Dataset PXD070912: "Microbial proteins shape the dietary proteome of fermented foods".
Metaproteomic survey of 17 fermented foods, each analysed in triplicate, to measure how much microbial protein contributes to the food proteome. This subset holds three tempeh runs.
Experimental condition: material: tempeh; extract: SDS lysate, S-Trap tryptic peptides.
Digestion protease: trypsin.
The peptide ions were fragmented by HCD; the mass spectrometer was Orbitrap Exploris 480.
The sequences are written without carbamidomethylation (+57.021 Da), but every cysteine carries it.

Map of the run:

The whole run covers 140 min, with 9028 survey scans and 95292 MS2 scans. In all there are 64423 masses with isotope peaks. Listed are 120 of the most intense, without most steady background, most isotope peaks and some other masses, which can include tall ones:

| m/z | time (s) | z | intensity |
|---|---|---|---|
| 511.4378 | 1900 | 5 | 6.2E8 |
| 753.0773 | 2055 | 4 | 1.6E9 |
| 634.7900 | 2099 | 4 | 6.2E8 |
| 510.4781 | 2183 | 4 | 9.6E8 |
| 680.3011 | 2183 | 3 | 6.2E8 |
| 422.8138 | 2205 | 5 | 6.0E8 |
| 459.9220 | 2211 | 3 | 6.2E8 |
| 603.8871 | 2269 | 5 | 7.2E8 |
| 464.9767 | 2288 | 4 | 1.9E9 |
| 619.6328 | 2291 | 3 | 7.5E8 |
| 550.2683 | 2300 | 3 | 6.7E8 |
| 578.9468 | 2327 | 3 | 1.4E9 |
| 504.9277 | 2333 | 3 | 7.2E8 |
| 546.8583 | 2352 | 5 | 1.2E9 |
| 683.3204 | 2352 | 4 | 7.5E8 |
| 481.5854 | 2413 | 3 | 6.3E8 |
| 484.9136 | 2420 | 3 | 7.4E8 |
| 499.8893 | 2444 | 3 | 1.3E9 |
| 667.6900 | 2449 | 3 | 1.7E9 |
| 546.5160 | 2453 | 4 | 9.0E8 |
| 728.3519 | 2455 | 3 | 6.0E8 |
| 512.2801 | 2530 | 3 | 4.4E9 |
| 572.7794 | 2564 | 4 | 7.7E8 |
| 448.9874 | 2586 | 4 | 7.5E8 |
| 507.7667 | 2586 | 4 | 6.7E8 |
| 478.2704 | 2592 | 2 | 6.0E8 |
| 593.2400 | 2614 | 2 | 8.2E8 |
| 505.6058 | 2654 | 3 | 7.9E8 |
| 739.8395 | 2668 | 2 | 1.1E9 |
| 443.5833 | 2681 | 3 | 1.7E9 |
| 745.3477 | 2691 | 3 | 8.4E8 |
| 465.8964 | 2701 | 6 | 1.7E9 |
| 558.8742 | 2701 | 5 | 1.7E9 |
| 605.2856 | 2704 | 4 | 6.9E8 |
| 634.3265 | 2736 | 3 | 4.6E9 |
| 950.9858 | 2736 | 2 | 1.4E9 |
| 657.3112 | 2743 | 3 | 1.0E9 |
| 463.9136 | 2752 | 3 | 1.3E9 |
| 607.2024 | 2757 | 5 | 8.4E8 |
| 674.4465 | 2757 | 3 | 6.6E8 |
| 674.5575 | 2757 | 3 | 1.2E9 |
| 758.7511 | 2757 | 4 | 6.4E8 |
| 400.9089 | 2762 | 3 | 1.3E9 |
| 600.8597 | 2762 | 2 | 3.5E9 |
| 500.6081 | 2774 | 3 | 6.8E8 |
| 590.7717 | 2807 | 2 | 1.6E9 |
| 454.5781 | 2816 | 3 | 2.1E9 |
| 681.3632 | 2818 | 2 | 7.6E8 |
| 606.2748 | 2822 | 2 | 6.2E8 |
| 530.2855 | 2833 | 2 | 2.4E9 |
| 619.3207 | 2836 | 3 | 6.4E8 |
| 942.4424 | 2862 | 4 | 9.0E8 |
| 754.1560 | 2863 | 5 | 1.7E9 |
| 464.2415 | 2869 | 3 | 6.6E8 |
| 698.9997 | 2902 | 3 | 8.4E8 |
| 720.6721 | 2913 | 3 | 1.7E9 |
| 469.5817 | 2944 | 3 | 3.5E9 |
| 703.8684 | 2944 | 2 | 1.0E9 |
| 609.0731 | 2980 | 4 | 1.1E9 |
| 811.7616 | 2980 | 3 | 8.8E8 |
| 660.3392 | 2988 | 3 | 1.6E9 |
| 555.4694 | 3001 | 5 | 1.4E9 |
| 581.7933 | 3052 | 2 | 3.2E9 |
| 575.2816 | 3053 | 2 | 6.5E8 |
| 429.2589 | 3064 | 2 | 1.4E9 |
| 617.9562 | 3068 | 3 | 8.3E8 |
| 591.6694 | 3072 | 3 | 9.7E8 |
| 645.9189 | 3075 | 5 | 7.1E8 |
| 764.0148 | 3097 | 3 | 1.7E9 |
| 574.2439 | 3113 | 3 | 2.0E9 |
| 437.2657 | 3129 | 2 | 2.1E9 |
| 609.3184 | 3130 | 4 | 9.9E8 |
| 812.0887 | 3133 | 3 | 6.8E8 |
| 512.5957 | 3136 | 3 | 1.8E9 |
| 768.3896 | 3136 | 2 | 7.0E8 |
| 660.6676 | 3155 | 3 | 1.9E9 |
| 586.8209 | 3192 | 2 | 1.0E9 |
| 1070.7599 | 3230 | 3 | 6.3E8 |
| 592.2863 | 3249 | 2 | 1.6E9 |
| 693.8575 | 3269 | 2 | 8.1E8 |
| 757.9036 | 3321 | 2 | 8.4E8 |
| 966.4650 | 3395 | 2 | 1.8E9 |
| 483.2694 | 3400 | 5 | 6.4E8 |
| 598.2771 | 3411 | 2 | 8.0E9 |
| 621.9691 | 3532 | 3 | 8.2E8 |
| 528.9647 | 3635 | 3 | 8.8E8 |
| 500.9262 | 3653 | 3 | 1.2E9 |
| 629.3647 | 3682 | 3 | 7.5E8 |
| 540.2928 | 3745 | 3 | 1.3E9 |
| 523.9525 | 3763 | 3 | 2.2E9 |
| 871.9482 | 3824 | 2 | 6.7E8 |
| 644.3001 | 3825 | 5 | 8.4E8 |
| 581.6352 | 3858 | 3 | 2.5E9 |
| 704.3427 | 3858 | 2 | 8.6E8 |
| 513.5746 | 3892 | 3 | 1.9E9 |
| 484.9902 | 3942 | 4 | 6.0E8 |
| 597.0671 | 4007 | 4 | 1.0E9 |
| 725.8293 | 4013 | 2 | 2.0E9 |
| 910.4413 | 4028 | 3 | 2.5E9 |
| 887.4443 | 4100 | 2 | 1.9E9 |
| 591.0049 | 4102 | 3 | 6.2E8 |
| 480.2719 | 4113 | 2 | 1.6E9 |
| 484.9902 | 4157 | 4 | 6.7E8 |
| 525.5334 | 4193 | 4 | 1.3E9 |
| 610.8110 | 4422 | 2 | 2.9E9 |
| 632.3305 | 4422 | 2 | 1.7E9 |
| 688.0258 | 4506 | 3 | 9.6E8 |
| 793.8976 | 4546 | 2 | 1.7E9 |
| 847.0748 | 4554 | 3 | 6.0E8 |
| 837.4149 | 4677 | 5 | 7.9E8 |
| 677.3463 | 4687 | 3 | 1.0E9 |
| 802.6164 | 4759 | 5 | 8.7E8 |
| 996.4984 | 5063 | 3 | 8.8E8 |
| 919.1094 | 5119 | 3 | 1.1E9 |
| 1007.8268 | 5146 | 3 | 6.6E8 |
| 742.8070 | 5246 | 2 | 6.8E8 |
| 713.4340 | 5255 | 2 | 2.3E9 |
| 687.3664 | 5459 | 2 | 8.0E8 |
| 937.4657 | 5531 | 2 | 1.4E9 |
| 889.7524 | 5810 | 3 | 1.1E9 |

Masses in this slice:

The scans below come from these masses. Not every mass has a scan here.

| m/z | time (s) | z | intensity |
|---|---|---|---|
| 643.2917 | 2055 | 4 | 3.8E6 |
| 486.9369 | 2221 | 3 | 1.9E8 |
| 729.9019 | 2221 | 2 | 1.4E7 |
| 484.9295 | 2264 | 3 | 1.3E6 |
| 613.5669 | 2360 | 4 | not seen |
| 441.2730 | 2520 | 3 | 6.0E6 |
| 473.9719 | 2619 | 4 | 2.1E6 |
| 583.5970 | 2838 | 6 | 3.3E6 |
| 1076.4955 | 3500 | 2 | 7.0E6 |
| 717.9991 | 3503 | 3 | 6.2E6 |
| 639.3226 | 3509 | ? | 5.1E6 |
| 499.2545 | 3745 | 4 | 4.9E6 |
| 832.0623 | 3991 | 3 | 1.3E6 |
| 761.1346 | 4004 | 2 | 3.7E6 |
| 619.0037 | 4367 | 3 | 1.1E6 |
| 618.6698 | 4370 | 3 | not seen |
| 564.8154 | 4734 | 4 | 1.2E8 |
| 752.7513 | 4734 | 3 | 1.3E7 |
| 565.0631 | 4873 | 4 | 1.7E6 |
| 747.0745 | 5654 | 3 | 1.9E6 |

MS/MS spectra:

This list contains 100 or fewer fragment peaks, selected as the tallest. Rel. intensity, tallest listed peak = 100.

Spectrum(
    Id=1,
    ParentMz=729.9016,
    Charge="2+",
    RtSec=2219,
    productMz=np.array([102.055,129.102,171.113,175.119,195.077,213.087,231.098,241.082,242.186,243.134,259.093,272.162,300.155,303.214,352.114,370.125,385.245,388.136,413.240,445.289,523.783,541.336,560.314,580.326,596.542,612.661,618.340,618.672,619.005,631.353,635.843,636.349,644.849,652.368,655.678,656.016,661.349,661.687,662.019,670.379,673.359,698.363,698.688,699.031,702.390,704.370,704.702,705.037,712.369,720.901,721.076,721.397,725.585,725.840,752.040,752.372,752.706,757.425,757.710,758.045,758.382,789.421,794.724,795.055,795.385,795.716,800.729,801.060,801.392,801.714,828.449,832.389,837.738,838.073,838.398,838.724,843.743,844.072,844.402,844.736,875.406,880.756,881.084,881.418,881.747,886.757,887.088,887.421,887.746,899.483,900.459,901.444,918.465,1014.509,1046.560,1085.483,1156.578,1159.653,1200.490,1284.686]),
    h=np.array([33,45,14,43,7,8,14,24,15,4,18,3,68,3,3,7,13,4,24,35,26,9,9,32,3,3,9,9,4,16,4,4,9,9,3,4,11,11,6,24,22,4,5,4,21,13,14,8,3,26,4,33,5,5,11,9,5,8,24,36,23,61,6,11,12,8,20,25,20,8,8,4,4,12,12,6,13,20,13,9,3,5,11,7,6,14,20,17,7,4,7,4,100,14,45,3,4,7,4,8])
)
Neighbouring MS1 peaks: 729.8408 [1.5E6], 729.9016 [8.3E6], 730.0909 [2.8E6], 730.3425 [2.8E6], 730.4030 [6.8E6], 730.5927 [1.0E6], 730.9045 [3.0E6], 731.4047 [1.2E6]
Peak labels: 175.119: y1 | 303.214: y2 | 445.289: y4 | 560.314: y5 | 631.353: y6 | 702.390: y7 | 789.421: y8 | 918.465: y9 | 1046.560: y10 | 523.783: y10^2 | 1159.653: y11 | 580.326: y11^2 | 644.849: y12^2 | 673.359: y13^2 | 171.113: b2 | 300.155: b3 | 413.240: b4 | 541.336: b5 | 670.379: b6 | 828.449: b8 | 899.483: b9 | 1014.509: b10 | 1156.578: b12 | 1284.686: b13 | 900.459: y9-18 | 901.444: y9-17 | 635.843: y12-18^2 | 652.368: b6-18 | 272.162: a3 | 385.245: a4 | 720.901: precursor-18^2 | 242.186: LK internal | 243.134: EL internal | 102.055: imm E | 636.349: y12-18^2 M+1 | 721.397: precursor-18^2 M+1
Top hit: LGELKESAADAAKR (0.99)

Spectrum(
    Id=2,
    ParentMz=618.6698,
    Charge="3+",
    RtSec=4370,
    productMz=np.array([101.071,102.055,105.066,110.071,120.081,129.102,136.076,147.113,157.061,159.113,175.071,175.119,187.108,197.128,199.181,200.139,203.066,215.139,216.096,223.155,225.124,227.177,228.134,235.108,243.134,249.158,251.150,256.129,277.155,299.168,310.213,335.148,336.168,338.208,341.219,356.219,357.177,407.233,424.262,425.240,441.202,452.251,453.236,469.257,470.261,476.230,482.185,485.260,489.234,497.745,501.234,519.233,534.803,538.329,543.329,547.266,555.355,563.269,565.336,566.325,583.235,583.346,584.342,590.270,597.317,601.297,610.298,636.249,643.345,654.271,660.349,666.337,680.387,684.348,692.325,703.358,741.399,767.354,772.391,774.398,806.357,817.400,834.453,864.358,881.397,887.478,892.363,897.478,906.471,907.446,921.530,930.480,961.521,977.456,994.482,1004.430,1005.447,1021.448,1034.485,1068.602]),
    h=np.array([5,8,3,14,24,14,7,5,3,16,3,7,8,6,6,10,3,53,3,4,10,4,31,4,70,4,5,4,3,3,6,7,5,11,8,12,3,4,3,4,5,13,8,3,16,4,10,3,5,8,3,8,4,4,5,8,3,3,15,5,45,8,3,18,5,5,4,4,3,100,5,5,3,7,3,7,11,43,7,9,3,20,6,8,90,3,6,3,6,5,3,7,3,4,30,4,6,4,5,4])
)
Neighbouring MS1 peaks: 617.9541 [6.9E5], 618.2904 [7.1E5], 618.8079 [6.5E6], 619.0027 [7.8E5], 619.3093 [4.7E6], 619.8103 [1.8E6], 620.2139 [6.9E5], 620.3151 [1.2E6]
Peak labels: 175.119: y1 | 543.329: y5 | 680.387: y6 | 921.530: y9 | 1068.602: y10 | 534.803: y10^2 | 584.342: y11^2 | 741.399: y14^2 | 834.453: y16^2 | 187.108: b2 | 256.129: b3-18 | 159.113: a2 | 101.071: imm Q | 102.055: imm E | 110.071: imm H | 120.081: imm F
Top hit: SVSVGEQVFGALHPTAVR (0.90)
Looks chimeric with: ELINLATM[+15.9949]CR/2 at m/z 618.81, with 243.134: b2 | 335.148: y2 | 356.219: b3 | 470.261: b4 | 482.185: y3 | 583.235: y4 | 583.346: b5 | 654.271: y5 | 767.354: y6 | 881.397: y7 | 994.482: y8

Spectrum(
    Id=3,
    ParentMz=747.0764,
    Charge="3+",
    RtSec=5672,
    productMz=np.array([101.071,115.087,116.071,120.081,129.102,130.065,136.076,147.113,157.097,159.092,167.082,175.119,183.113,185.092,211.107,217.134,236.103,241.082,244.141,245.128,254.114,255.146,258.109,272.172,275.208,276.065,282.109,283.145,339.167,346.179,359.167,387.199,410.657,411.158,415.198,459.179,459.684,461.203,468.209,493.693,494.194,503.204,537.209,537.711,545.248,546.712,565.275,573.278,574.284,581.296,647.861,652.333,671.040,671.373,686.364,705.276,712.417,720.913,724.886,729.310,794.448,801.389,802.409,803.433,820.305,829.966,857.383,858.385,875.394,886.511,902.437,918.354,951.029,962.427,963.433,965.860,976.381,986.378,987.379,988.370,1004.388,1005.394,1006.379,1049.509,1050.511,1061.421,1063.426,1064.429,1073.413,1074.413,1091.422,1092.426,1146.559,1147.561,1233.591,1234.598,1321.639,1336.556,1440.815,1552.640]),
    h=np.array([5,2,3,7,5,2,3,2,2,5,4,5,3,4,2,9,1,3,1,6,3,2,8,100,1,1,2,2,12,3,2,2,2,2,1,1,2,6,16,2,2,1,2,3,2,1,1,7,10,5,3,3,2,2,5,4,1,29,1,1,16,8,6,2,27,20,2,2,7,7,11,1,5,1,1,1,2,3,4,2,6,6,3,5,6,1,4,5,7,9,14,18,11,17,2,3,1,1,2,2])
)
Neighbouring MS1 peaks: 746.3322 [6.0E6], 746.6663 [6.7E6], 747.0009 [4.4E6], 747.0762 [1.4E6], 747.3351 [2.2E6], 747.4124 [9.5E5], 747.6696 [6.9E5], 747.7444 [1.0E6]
Peak labels: 147.113: y1 | 275.208: y2 | 1440.815: y13 | 720.913: y13^2 | 794.448: y14^2 | 829.966: y15^2 | 886.511: y16^2 | 951.029: y17^2 | 211.107: b2 | 339.167: b3 | 468.209: b4 | 581.296: b5 | 652.333: b6 | 129.102: y1-18 | 183.113: a2 | 101.071: imm Q | 120.081: imm F
Top hit: [-17.0265]-QVQELAFPGSAQDVERLLKK (0.90)
Looks chimeric with: SRDWCDPSSPFTDLWDPR/3 at m/z 746.33, with 175.119: y1 | 244.141: b2 | 272.172: y2 | 359.167: b3 | 387.199: y3 | 545.248: b4 | 573.278: y4 | 686.364: y5 | 705.276: b5 | 801.389: y6 | 820.305: b6 | 902.437: y7 | 1004.388: b8 | 1049.509: y8 | 1091.422: b9 | 1146.559: y9 | 1233.591: y10

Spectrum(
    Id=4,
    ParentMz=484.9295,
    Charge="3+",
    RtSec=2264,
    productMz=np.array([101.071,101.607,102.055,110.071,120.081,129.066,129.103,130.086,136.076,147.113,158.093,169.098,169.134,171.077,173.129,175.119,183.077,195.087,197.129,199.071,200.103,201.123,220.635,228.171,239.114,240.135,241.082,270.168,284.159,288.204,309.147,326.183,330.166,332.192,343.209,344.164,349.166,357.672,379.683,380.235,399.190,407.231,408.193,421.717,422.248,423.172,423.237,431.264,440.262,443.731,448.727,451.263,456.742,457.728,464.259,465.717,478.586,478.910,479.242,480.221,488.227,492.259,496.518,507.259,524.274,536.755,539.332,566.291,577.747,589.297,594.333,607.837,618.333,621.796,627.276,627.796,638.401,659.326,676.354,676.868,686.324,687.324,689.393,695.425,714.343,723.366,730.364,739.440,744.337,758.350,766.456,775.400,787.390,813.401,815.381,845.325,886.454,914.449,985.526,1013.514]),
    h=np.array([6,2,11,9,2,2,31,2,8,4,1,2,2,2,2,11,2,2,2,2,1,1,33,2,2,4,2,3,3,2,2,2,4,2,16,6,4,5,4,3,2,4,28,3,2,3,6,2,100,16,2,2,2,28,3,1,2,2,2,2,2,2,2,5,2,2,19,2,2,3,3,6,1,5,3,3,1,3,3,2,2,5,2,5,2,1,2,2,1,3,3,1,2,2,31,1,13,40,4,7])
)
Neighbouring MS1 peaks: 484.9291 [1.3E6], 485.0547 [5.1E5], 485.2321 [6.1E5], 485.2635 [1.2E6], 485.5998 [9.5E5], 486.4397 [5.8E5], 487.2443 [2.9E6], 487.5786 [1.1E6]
Peak labels: 175.119: y1 | 343.209: y3 | 440.262: y4 | 220.635: y4^2 | 539.332: y5 | 270.168: y5^2 | 638.401: y6 | 695.425: y7 | 766.456: y8 | 607.837: y11^2 | 239.114: b2 | 687.324: b5 | 344.164: b5^2 | 758.350: b6 | 379.683: b6^2 | 815.381: b7 | 408.193: b7^2 | 914.449: b8 | 457.728: b8^2 | 1013.514: b9 | 507.259: b9^2 | 158.093: y1-17 | 326.183: y3-17 | 422.248: y4-18 | 423.237: y4-17 | 399.190: b7-18^2 | 448.727: b8-18^2 | 659.326: a5 | 730.364: a6 | 787.390: a7 | 886.454: a8 | 985.526: a9 | 101.071: AG-28 internal | 129.066: AG internal | 169.098: PA internal | 169.134: VP-28 internal | 197.129: VP internal | 102.055: imm E | 110.071: imm H | 136.076: imm Y
Top hit: THRYEAGVVPPAR (0.99)

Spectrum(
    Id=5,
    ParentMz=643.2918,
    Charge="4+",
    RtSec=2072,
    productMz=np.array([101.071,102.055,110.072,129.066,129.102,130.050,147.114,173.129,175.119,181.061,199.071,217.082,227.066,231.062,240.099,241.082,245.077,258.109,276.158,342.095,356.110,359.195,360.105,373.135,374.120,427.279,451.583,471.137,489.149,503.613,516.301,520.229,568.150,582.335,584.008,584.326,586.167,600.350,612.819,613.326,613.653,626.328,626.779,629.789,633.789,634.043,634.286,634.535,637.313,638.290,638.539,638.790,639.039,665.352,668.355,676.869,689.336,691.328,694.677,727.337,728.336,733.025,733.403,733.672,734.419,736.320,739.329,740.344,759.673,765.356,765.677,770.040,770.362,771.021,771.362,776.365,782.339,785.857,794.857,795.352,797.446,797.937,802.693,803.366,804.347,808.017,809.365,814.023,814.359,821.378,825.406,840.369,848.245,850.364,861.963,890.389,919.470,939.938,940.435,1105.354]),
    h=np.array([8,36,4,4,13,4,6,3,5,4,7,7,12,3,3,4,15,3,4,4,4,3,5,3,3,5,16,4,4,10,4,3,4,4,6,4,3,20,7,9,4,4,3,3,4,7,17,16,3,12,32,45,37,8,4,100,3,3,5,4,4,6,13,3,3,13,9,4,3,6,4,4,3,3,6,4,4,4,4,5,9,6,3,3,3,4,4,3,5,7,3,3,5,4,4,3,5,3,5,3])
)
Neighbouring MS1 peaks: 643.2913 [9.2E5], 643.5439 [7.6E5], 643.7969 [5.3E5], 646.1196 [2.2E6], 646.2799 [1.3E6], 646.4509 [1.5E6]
Peak labels: 147.114: y1 | 516.301: y9^2 | 676.869: y12^2 | 451.583: y12^3 | 733.403: y13^2 | 797.446: y14^2 | 861.963: y15^2 | 919.470: y16^2 | 613.326: y16^3 | 694.677: y18^3 | 733.025: y19^3 | 245.077: b2 | 374.120: b3 | 489.149: b4 | 848.245: b7 | 1105.354: b9 | 129.102: y1-18 | 668.355: y12-17^2 | 227.066: b2-18 | 356.110: b3-18 | 471.137: b4-18 | 586.167: b5-18 | 102.055: a1 | 217.082: a2 | 638.790: precursor-18^4 | 639.039: precursor-17^4 | 231.062: DD internal | 240.099: EQ-18 internal | 258.109: EQ internal | 342.095: DED-18 internal | 360.105: DED internal | 373.135: DEQ internal | 101.071: imm Q | 110.072: imm H
Top hit: EDEDDEDEQIPSHPPRRPSHGK (0.99)

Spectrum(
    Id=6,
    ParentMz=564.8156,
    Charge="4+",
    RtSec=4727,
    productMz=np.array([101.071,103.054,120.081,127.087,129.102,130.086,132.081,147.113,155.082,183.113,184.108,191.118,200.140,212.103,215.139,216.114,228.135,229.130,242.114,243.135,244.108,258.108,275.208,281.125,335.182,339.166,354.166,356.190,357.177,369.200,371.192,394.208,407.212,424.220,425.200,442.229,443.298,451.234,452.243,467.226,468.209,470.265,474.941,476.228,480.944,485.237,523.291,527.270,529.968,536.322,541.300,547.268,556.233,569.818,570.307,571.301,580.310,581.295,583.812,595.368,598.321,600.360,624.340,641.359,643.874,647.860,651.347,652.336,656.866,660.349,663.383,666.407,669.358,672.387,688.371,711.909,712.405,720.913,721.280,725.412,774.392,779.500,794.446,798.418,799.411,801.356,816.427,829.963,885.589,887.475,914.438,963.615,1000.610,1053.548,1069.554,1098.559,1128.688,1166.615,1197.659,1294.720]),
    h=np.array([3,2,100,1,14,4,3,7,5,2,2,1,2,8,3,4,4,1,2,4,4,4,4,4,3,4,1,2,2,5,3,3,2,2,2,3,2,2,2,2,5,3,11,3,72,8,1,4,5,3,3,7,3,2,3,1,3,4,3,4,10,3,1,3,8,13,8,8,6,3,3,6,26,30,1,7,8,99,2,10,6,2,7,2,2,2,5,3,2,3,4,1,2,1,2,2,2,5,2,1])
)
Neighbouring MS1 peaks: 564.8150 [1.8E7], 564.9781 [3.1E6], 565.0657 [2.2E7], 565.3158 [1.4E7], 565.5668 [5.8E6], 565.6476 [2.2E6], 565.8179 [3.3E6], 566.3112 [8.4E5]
Against scan 3, the neutral mass is about 17.03 Da heavier. The peaks in common include that scan's y1, y2, y13^2, y14^2 and y15^2. Shifted by that mass: that scan's b2 to 228.135, b3 to 356.190, b4 to 485.237, b5 to 598.321, b6 to 669.358.
Peak labels: 147.113: y1 | 275.208: y2 | 885.589: y7 | 443.298: y7^2 | 1000.610: y8 | 600.360: y10^2 | 643.874: y11^2 | 672.387: y12^2 | 720.913: y13^2 | 480.944: y13^3 | 794.446: y14^2 | 529.968: y14^3 | 829.963: y15^2 | 228.135: b2 | 356.190: b3 | 485.237: b4 | 598.321: b5 | 669.358: b6 | 816.427: b7 | 129.102: y1-18 | 130.086: y1-17 | 663.383: y12-18^2 | 711.909: y13-18^2 | 712.405: y13-17^2 | 339.166: b3-17 | 467.226: b4-18 | 468.209: b4-17 | 580.310: b5-18 | 581.295: b5-17 | 651.347: b6-18 | 652.336: b6-17 | 798.418: b7-18 | 101.071: a1 | 200.140: a2 | 641.359: a6 | 127.087: PG-28 internal | 155.082: PG internal | 215.139: EL-28 internal | 242.114: PGS internal | 243.135: EL internal | 258.108: QE internal | 357.177: VQE internal | 371.192: QEL internal | 442.229: QELA internal | 470.265: VQEL internal | 556.233: PGSAQD internal | 120.081: imm F
Top hit: QVQELAFPGSAQDVERLLKK (0.99)
Looks chimeric with: GWGADDKAIIAILGHR/3 at m/z 564.98, with 244.108: b2 | 369.200: y3 | 595.368: y5 | 666.407: y6 | 801.356: b8 | 914.438: b9 | 963.615: y9 | 1098.559: b11

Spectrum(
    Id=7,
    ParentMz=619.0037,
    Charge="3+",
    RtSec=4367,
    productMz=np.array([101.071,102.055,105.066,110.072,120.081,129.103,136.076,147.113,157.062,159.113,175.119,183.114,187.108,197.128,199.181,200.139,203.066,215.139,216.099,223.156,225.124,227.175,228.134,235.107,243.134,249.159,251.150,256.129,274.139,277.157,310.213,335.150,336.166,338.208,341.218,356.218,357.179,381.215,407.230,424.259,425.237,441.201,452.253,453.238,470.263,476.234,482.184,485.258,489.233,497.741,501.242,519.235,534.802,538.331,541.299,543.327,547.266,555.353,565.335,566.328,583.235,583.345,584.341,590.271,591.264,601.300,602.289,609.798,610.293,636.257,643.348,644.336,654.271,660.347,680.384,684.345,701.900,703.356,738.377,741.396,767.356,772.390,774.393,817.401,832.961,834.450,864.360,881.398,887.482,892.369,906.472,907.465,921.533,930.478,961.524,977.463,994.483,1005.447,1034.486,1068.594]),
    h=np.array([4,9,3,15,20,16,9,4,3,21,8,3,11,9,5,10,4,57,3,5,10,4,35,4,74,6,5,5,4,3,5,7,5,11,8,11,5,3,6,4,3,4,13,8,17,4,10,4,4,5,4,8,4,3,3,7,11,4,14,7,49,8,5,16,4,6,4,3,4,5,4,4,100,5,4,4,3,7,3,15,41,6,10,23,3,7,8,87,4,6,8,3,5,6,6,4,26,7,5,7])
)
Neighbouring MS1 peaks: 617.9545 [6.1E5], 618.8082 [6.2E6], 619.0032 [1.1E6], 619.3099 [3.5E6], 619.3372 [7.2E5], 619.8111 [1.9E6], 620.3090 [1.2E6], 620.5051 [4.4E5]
Peak labels: 175.119: y1 | 543.327: y5 | 680.384: y6 | 921.533: y9 | 1068.594: y10 | 534.802: y10^2 | 584.341: y11^2 | 741.396: y14^2 | 834.450: y16^2 | 187.108: b2 | 274.139: b3 | 256.129: b3-18 | 159.113: a2 | 101.071: imm Q | 102.055: imm E | 110.072: imm H | 120.081: imm F
Top hit: SVSVGEQVFGALHPTAVR selected as M+1 (0.85)

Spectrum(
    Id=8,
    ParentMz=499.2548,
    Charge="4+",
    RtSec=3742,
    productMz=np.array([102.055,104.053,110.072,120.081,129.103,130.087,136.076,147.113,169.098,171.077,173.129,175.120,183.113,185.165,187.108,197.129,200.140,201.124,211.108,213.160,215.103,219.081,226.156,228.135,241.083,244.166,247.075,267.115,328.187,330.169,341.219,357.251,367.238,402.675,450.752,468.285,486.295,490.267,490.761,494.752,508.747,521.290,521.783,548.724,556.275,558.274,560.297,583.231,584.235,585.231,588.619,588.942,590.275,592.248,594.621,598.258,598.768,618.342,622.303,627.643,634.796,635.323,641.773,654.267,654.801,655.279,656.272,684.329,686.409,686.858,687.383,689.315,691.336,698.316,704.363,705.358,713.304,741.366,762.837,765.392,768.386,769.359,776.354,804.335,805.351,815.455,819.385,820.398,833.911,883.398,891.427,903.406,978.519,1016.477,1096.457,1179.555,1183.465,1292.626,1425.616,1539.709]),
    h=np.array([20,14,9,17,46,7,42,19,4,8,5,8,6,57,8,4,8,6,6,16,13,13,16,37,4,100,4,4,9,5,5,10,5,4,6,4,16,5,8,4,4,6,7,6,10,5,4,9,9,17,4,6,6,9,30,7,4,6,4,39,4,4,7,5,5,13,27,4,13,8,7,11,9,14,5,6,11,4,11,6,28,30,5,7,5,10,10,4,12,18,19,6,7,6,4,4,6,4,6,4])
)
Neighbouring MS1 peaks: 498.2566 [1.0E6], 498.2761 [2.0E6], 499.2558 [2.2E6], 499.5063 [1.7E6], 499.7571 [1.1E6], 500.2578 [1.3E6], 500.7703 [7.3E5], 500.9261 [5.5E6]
Peak labels: 147.113: y1 | 244.166: y2 | 357.251: y3 | 486.295: y4 | 686.409: y6 | 815.455: y7 | 978.519: y8 | 686.858: y11^2 | 768.386: y12^2 | 833.911: y13^2 | 556.275: y13^3 | 891.427: y14^2 | 594.621: y14^3 | 627.643: y15^3 | 213.160: b2 | 328.187: b3 | 1016.477: b8 | 508.747: b8^2 | 1179.555: b9 | 590.275: b9^2 | 654.801: b10^2 | 698.316: b11^2 | 819.385: b13^2 | 129.103: y1-18 | 130.087: y1-17 | 226.156: y2-18 | 468.285: y4-18 | 689.315: b11-18^2 | 185.165: a2 | 494.752: precursor-18^4 | 173.129: SI-28 internal | 183.113: SI-18 internal | 187.108: VD-28 internal | 201.124: SI internal | 215.103: VD internal | 219.081: DM-28 internal | 247.075: DM internal | 330.169: ESI internal | 102.055: imm E | 104.053: imm M | 110.072: imm H | 136.076: imm Y
Top hit: LVDMYKEHYESIEIPK (0.99)

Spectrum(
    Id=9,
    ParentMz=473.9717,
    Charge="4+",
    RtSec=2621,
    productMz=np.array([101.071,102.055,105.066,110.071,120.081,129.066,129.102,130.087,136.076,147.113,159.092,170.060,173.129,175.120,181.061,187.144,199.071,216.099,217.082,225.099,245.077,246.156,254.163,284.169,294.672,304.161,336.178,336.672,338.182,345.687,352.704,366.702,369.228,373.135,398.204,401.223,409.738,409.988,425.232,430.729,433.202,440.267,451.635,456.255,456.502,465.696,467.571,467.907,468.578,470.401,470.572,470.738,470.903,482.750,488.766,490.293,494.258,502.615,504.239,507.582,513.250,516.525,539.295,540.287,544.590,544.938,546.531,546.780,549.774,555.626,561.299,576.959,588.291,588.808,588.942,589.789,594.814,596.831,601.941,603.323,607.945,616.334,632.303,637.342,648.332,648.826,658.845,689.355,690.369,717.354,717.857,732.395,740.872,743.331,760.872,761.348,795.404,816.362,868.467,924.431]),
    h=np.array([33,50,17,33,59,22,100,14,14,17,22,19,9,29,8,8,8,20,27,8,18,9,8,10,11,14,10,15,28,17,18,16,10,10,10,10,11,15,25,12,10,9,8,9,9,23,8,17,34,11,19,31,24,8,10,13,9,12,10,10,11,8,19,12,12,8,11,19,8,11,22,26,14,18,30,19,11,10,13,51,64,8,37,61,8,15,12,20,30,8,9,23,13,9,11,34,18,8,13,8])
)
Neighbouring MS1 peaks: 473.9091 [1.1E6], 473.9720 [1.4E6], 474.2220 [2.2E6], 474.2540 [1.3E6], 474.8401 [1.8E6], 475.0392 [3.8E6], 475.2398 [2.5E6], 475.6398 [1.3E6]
Peak labels: 147.113: y1 | 648.332: y5 | 795.404: y6 | 398.204: y6^2 | 513.250: y8^2 | 648.826: y11^2 | 717.354: y12^2 | 760.872: y13^2 | 507.582: y13^3 | 588.942: y15^3 | 607.945: y16^3 | 129.066: b2 | 373.135: b4 | 129.102: y1-18 | 130.087: y1-17 | 504.239: y8-18^2 | 101.071: a2 | 216.099: a3 | 102.055: imm E | 110.071: imm H | 120.081: imm F | 717.857: y12^2 M+1
Top hit: AGDESHSALTEFDRTEK (0.99)

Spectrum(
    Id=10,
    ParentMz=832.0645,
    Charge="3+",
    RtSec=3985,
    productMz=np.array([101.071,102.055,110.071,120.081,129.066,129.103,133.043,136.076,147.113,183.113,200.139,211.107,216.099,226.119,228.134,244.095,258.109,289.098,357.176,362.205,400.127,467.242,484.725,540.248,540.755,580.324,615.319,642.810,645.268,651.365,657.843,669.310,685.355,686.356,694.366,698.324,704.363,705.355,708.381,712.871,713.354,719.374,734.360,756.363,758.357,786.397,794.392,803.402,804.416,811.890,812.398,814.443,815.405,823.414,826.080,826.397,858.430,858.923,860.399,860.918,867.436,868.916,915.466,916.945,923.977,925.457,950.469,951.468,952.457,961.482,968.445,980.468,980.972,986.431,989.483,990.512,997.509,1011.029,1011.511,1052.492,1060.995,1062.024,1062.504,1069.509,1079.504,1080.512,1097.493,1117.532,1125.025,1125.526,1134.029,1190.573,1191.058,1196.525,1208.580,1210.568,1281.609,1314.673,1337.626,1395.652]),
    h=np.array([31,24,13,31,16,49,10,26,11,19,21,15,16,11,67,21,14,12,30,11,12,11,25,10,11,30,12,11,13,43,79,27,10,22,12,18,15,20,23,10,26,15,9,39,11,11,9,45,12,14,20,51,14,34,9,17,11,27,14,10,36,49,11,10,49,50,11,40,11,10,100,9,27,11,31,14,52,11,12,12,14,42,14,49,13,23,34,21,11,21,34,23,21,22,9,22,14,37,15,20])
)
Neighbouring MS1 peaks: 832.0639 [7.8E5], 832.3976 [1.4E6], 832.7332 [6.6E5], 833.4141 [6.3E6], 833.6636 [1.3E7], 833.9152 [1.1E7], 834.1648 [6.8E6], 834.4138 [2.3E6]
Peak labels: 756.363: y6 | 968.445: y8 | 484.725: y8^2 | 1097.493: y9 | 1210.568: y10 | 1281.609: y11 | 1395.652: y12 | 698.324: y12^2 | 811.890: y14^2 | 868.916: y15^2 | 925.457: y16^2 | 989.483: y17^2 | 1069.509: y18^2 | 1134.029: y19^2 | 1191.058: y20^2 | 228.134: b2 | 357.176: b3 | 645.268: b5 | 758.357: b6 | 986.431: b8 | 540.248: y9-18^2 | 860.399: y15-17^2 | 916.945: y16-17^2 | 980.468: y17-18^2 | 980.972: y17-17^2 | 1060.995: y18-17^2 | 1125.025: y19-18^2 | 1125.526: y19-17^2 | 211.107: b2-17 | 1196.525: b10-17 | 200.139: a2 | 826.397: precursor-17^3 | 734.360: PDHRVE internal | 101.071: imm Q | 102.055: imm E | 110.071: imm H | 133.043: imm C(cam) | 812.398: y14^2 M+1
Top hit: LNECQLNNLNALEPDHRVESE (0.99)

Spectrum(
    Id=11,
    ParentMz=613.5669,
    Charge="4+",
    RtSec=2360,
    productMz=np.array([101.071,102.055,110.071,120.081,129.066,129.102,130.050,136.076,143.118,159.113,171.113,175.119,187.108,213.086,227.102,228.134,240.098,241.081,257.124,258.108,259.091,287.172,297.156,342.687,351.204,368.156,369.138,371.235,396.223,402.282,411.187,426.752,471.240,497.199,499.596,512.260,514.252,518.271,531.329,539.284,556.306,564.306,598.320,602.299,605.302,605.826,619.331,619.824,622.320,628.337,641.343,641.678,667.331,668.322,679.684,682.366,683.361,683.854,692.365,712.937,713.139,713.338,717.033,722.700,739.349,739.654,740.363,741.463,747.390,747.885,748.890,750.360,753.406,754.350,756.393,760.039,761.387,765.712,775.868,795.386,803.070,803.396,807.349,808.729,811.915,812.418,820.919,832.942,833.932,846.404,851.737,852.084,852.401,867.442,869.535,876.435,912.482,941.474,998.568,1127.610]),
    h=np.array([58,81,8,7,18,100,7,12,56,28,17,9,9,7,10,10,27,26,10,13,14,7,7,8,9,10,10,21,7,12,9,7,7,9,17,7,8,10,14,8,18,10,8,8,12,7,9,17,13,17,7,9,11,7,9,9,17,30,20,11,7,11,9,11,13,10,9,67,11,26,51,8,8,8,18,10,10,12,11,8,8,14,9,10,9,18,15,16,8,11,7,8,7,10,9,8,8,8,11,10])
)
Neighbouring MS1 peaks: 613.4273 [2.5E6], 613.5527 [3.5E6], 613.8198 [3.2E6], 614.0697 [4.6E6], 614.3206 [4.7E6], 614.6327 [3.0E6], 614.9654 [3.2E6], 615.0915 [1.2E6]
Peak labels: none made
Top hit: unassigned

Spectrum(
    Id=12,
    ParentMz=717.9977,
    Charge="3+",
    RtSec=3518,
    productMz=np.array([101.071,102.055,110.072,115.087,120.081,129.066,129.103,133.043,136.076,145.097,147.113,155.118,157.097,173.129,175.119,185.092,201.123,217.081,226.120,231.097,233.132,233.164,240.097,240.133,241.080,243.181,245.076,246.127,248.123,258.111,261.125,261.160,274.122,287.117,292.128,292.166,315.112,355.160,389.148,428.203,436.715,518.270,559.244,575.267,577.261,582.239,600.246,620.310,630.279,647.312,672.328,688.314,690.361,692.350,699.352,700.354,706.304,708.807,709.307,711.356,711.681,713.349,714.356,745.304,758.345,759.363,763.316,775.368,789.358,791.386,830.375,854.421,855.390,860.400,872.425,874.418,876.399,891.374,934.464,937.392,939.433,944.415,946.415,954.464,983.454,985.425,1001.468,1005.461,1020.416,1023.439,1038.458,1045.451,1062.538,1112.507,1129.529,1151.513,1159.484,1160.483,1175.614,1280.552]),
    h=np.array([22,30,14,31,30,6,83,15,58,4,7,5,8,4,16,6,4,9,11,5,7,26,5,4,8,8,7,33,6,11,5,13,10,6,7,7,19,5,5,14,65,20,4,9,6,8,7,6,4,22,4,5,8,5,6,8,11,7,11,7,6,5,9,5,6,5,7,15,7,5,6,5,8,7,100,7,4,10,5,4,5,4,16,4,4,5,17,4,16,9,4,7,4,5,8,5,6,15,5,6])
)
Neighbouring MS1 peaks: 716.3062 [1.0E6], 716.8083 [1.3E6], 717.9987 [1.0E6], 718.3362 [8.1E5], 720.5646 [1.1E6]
Peak labels: 175.119: y1 | 518.270: y4 | 647.312: y5 | 775.368: y6 | 872.425: y7 | 436.715: y7^2 | 1001.468: y8 | 1129.529: y9 | 789.358: y13^2 | 946.415: y16^2 | 261.160: b2 | 575.267: b5 | 672.328: b6 | 759.363: b7 | 860.400: b8 | 1151.513: b10 | 1280.552: b11 | 630.279: y5-17 | 758.345: y6-17 | 854.421: y7-18 | 855.390: y7-17 | 428.203: y7-17^2 | 983.454: y8-18 | 1112.507: y9-17 | 688.314: y11-18^2 | 1005.461: b9-18 | 233.164: a2 | 157.097: PS-28 internal | 185.092: PS internal | 217.081: ES internal | 226.120: PQ internal | 240.097: QE-18 internal | 258.111: QE internal | 292.128: YQ internal | 315.112: PGC internal | 355.160: QEP internal | 577.261: PSTYQ internal | 600.246: PGCPST internal | 706.304: PSTYQE internal | 101.071: imm Q | 102.055: imm E | 120.081: imm F | 133.043: imm C(cam) | 136.076: imm Y
Top hit: IFPGCPSTYQEPQESQQR (0.99)

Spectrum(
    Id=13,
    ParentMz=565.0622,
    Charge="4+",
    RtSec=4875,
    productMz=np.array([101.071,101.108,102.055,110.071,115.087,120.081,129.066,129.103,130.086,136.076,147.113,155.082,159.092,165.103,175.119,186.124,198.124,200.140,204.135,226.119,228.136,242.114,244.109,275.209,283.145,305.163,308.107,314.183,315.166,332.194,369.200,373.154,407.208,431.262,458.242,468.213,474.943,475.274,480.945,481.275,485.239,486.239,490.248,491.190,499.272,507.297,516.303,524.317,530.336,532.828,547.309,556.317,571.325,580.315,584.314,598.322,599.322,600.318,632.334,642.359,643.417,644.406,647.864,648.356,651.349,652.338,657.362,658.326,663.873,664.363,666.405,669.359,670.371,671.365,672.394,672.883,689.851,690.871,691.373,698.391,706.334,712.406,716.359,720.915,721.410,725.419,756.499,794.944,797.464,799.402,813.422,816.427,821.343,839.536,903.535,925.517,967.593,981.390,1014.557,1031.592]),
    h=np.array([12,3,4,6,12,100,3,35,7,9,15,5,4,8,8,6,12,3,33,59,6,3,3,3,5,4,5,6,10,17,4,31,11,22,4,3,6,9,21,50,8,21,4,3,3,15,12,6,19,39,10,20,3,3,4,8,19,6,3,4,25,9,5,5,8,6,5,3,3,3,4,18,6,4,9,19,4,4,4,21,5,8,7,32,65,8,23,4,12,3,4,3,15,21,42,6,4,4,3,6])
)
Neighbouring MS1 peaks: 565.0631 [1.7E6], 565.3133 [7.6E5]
Relative to scan 6, the neutral mass is about 0.99 Da heavier. The peaks in common include scan 6's b2, b4, b5, b6, b7, y1 and y2. Moved by the same mass, divided by the ion's charge: that scan's y12^2 to 672.883, y13^2 to 721.410, y13^3 to 481.275, y14^2 to 794.944.
Peak labels: 147.113: y1 | 275.209: y2 | 672.883: y12^2 | 721.410: y13^2 | 481.275: y13^3 | 794.944: y14^2 | 228.136: b2 | 485.239: b4 | 598.322: b5 | 669.359: b6 | 816.427: b7 | 129.103: y1-18 | 130.086: y1-17 | 663.873: y12-18^2 | 664.363: y12-17^2 | 712.406: y13-18^2 | 468.213: b4-17 | 580.315: b5-18 | 651.349: b6-18 | 652.338: b6-17 | 799.402: b7-17 | 101.071: a1 | 200.140: a2 | 242.114: PGS internal | 101.108: imm K | 102.055: imm E | 120.081: imm F
Top hit: QVQELAFPGSAQ[+0.9840]DVERLLKK (0.70)

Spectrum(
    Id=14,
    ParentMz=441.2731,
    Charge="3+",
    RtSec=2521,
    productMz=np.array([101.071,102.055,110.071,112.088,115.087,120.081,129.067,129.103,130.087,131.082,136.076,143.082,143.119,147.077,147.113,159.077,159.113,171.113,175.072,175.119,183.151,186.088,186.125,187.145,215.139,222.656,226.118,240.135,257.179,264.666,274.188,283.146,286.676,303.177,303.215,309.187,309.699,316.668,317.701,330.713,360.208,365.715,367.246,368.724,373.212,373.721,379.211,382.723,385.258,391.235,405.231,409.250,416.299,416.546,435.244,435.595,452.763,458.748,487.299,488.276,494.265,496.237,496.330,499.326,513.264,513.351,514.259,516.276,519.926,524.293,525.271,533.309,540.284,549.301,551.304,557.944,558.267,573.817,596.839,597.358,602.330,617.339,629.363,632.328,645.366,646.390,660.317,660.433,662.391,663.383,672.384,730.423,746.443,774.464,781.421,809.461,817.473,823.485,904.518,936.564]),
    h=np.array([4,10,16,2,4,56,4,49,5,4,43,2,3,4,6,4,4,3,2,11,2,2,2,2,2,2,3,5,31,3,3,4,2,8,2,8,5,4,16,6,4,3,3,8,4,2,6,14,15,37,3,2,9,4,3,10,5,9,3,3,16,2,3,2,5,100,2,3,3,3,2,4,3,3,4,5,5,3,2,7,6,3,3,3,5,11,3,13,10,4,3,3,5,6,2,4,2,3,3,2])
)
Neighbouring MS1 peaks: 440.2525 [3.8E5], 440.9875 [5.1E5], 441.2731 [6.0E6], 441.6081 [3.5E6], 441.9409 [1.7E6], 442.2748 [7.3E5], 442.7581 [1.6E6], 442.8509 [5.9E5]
Peak labels: 147.113: y1 | 303.215: y2 | 416.299: y3 | 513.351: y4 | 257.179: y4^2 | 330.713: y5^2 | 823.485: y6 | 936.564: y7 | 533.309: y8^2 | 597.358: y9^2 | 129.103: b2^2 | 499.326: b4 | 662.391: b5 | 809.461: b6 | 405.231: b6^2 | 130.087: y1-17 | 496.330: y4-17 | 645.366: b5-17 | 435.595: precursor-17^3 | 367.246: PLR internal | 102.055: imm E | 112.088: imm R-17 | 120.081: imm F | 136.076: imm Y
Top hit: KKELYFPLRK (0.99)

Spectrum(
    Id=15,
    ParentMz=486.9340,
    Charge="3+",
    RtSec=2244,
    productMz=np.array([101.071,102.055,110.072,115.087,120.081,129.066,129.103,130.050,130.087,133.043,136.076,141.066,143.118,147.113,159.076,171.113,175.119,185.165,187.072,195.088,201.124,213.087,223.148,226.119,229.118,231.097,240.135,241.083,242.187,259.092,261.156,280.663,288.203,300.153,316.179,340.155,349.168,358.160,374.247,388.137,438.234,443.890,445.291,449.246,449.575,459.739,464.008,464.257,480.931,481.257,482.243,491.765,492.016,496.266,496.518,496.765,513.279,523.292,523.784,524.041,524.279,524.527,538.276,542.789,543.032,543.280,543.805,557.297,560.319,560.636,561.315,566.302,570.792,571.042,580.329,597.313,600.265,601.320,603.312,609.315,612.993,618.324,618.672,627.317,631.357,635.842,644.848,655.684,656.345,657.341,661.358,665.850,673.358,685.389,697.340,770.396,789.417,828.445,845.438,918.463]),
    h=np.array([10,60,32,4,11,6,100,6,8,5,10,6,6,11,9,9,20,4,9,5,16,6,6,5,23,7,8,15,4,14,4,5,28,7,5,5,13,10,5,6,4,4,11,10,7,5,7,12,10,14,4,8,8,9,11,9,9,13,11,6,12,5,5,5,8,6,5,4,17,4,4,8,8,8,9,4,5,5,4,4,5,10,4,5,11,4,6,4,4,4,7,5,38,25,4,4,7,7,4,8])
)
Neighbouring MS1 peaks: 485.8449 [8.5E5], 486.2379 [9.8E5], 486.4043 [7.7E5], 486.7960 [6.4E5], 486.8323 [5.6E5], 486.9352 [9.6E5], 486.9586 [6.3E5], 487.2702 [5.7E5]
The same neutral mass as scan 1, in a different charge state and at about the same time. Shared peaks include scan 1's y5, y6, y8, y9, y10^2, y11^2, y12^2 and y13^2.
Peak labels: 175.119: y1 | 374.247: y3 | 445.291: y4 | 223.148: y4^2 | 560.319: y5 | 280.663: y5^2 | 631.357: y6 | 316.179: y6^2 | 789.417: y8 | 918.463: y9 | 459.739: y9^2 | 523.784: y10^2 | 580.329: y11^2 | 644.848: y12^2 | 673.358: y13^2 | 171.113: b2 | 300.153: b3 | 828.445: b8 | 543.280: b11^2 | 635.842: y12-18^2 | 143.118: a2 | 480.931: precursor-18^3 | 481.257: precursor-17^3 | 102.055: imm E
Top hit: LGELKESAADAAKR (0.99)

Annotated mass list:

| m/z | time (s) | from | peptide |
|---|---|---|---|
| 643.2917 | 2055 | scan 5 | EDEDDEDEQIPSHPPRRPSHGK |
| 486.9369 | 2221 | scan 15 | LGELKESAADAAKR |
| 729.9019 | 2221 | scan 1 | LGELKESAADAAKR |
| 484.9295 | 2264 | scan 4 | THRYEAGVVPPAR |
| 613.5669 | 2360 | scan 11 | no label |
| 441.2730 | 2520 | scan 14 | KKELYFPLRK |
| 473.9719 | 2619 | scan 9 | AGDESHSALTEFDRTEK |
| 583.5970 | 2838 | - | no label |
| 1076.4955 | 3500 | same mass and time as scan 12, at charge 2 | IFPGCPSTYQEPQESQQR |
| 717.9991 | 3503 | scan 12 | IFPGCPSTYQEPQESQQR |
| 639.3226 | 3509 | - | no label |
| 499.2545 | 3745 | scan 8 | LVDMYKEHYESIEIPK |
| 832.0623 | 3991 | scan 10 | LNECQLNNLNALEPDHRVESE |
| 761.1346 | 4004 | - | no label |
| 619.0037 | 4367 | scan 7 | SVSVGEQVFGALHPTAVR selected as M+1 |
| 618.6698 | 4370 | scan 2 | SVSVGEQVFGALHPTAVR |
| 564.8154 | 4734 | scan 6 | QVQELAFPGSAQDVERLLKK |
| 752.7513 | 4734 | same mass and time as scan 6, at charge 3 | QVQELAFPGSAQDVERLLKK |
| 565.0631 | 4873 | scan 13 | QVQELAFPGSAQ[+0.9840]DVERLLKK (uncertain) |
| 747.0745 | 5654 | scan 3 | [-17.0265]-QVQELAFPGSAQDVERLLKK |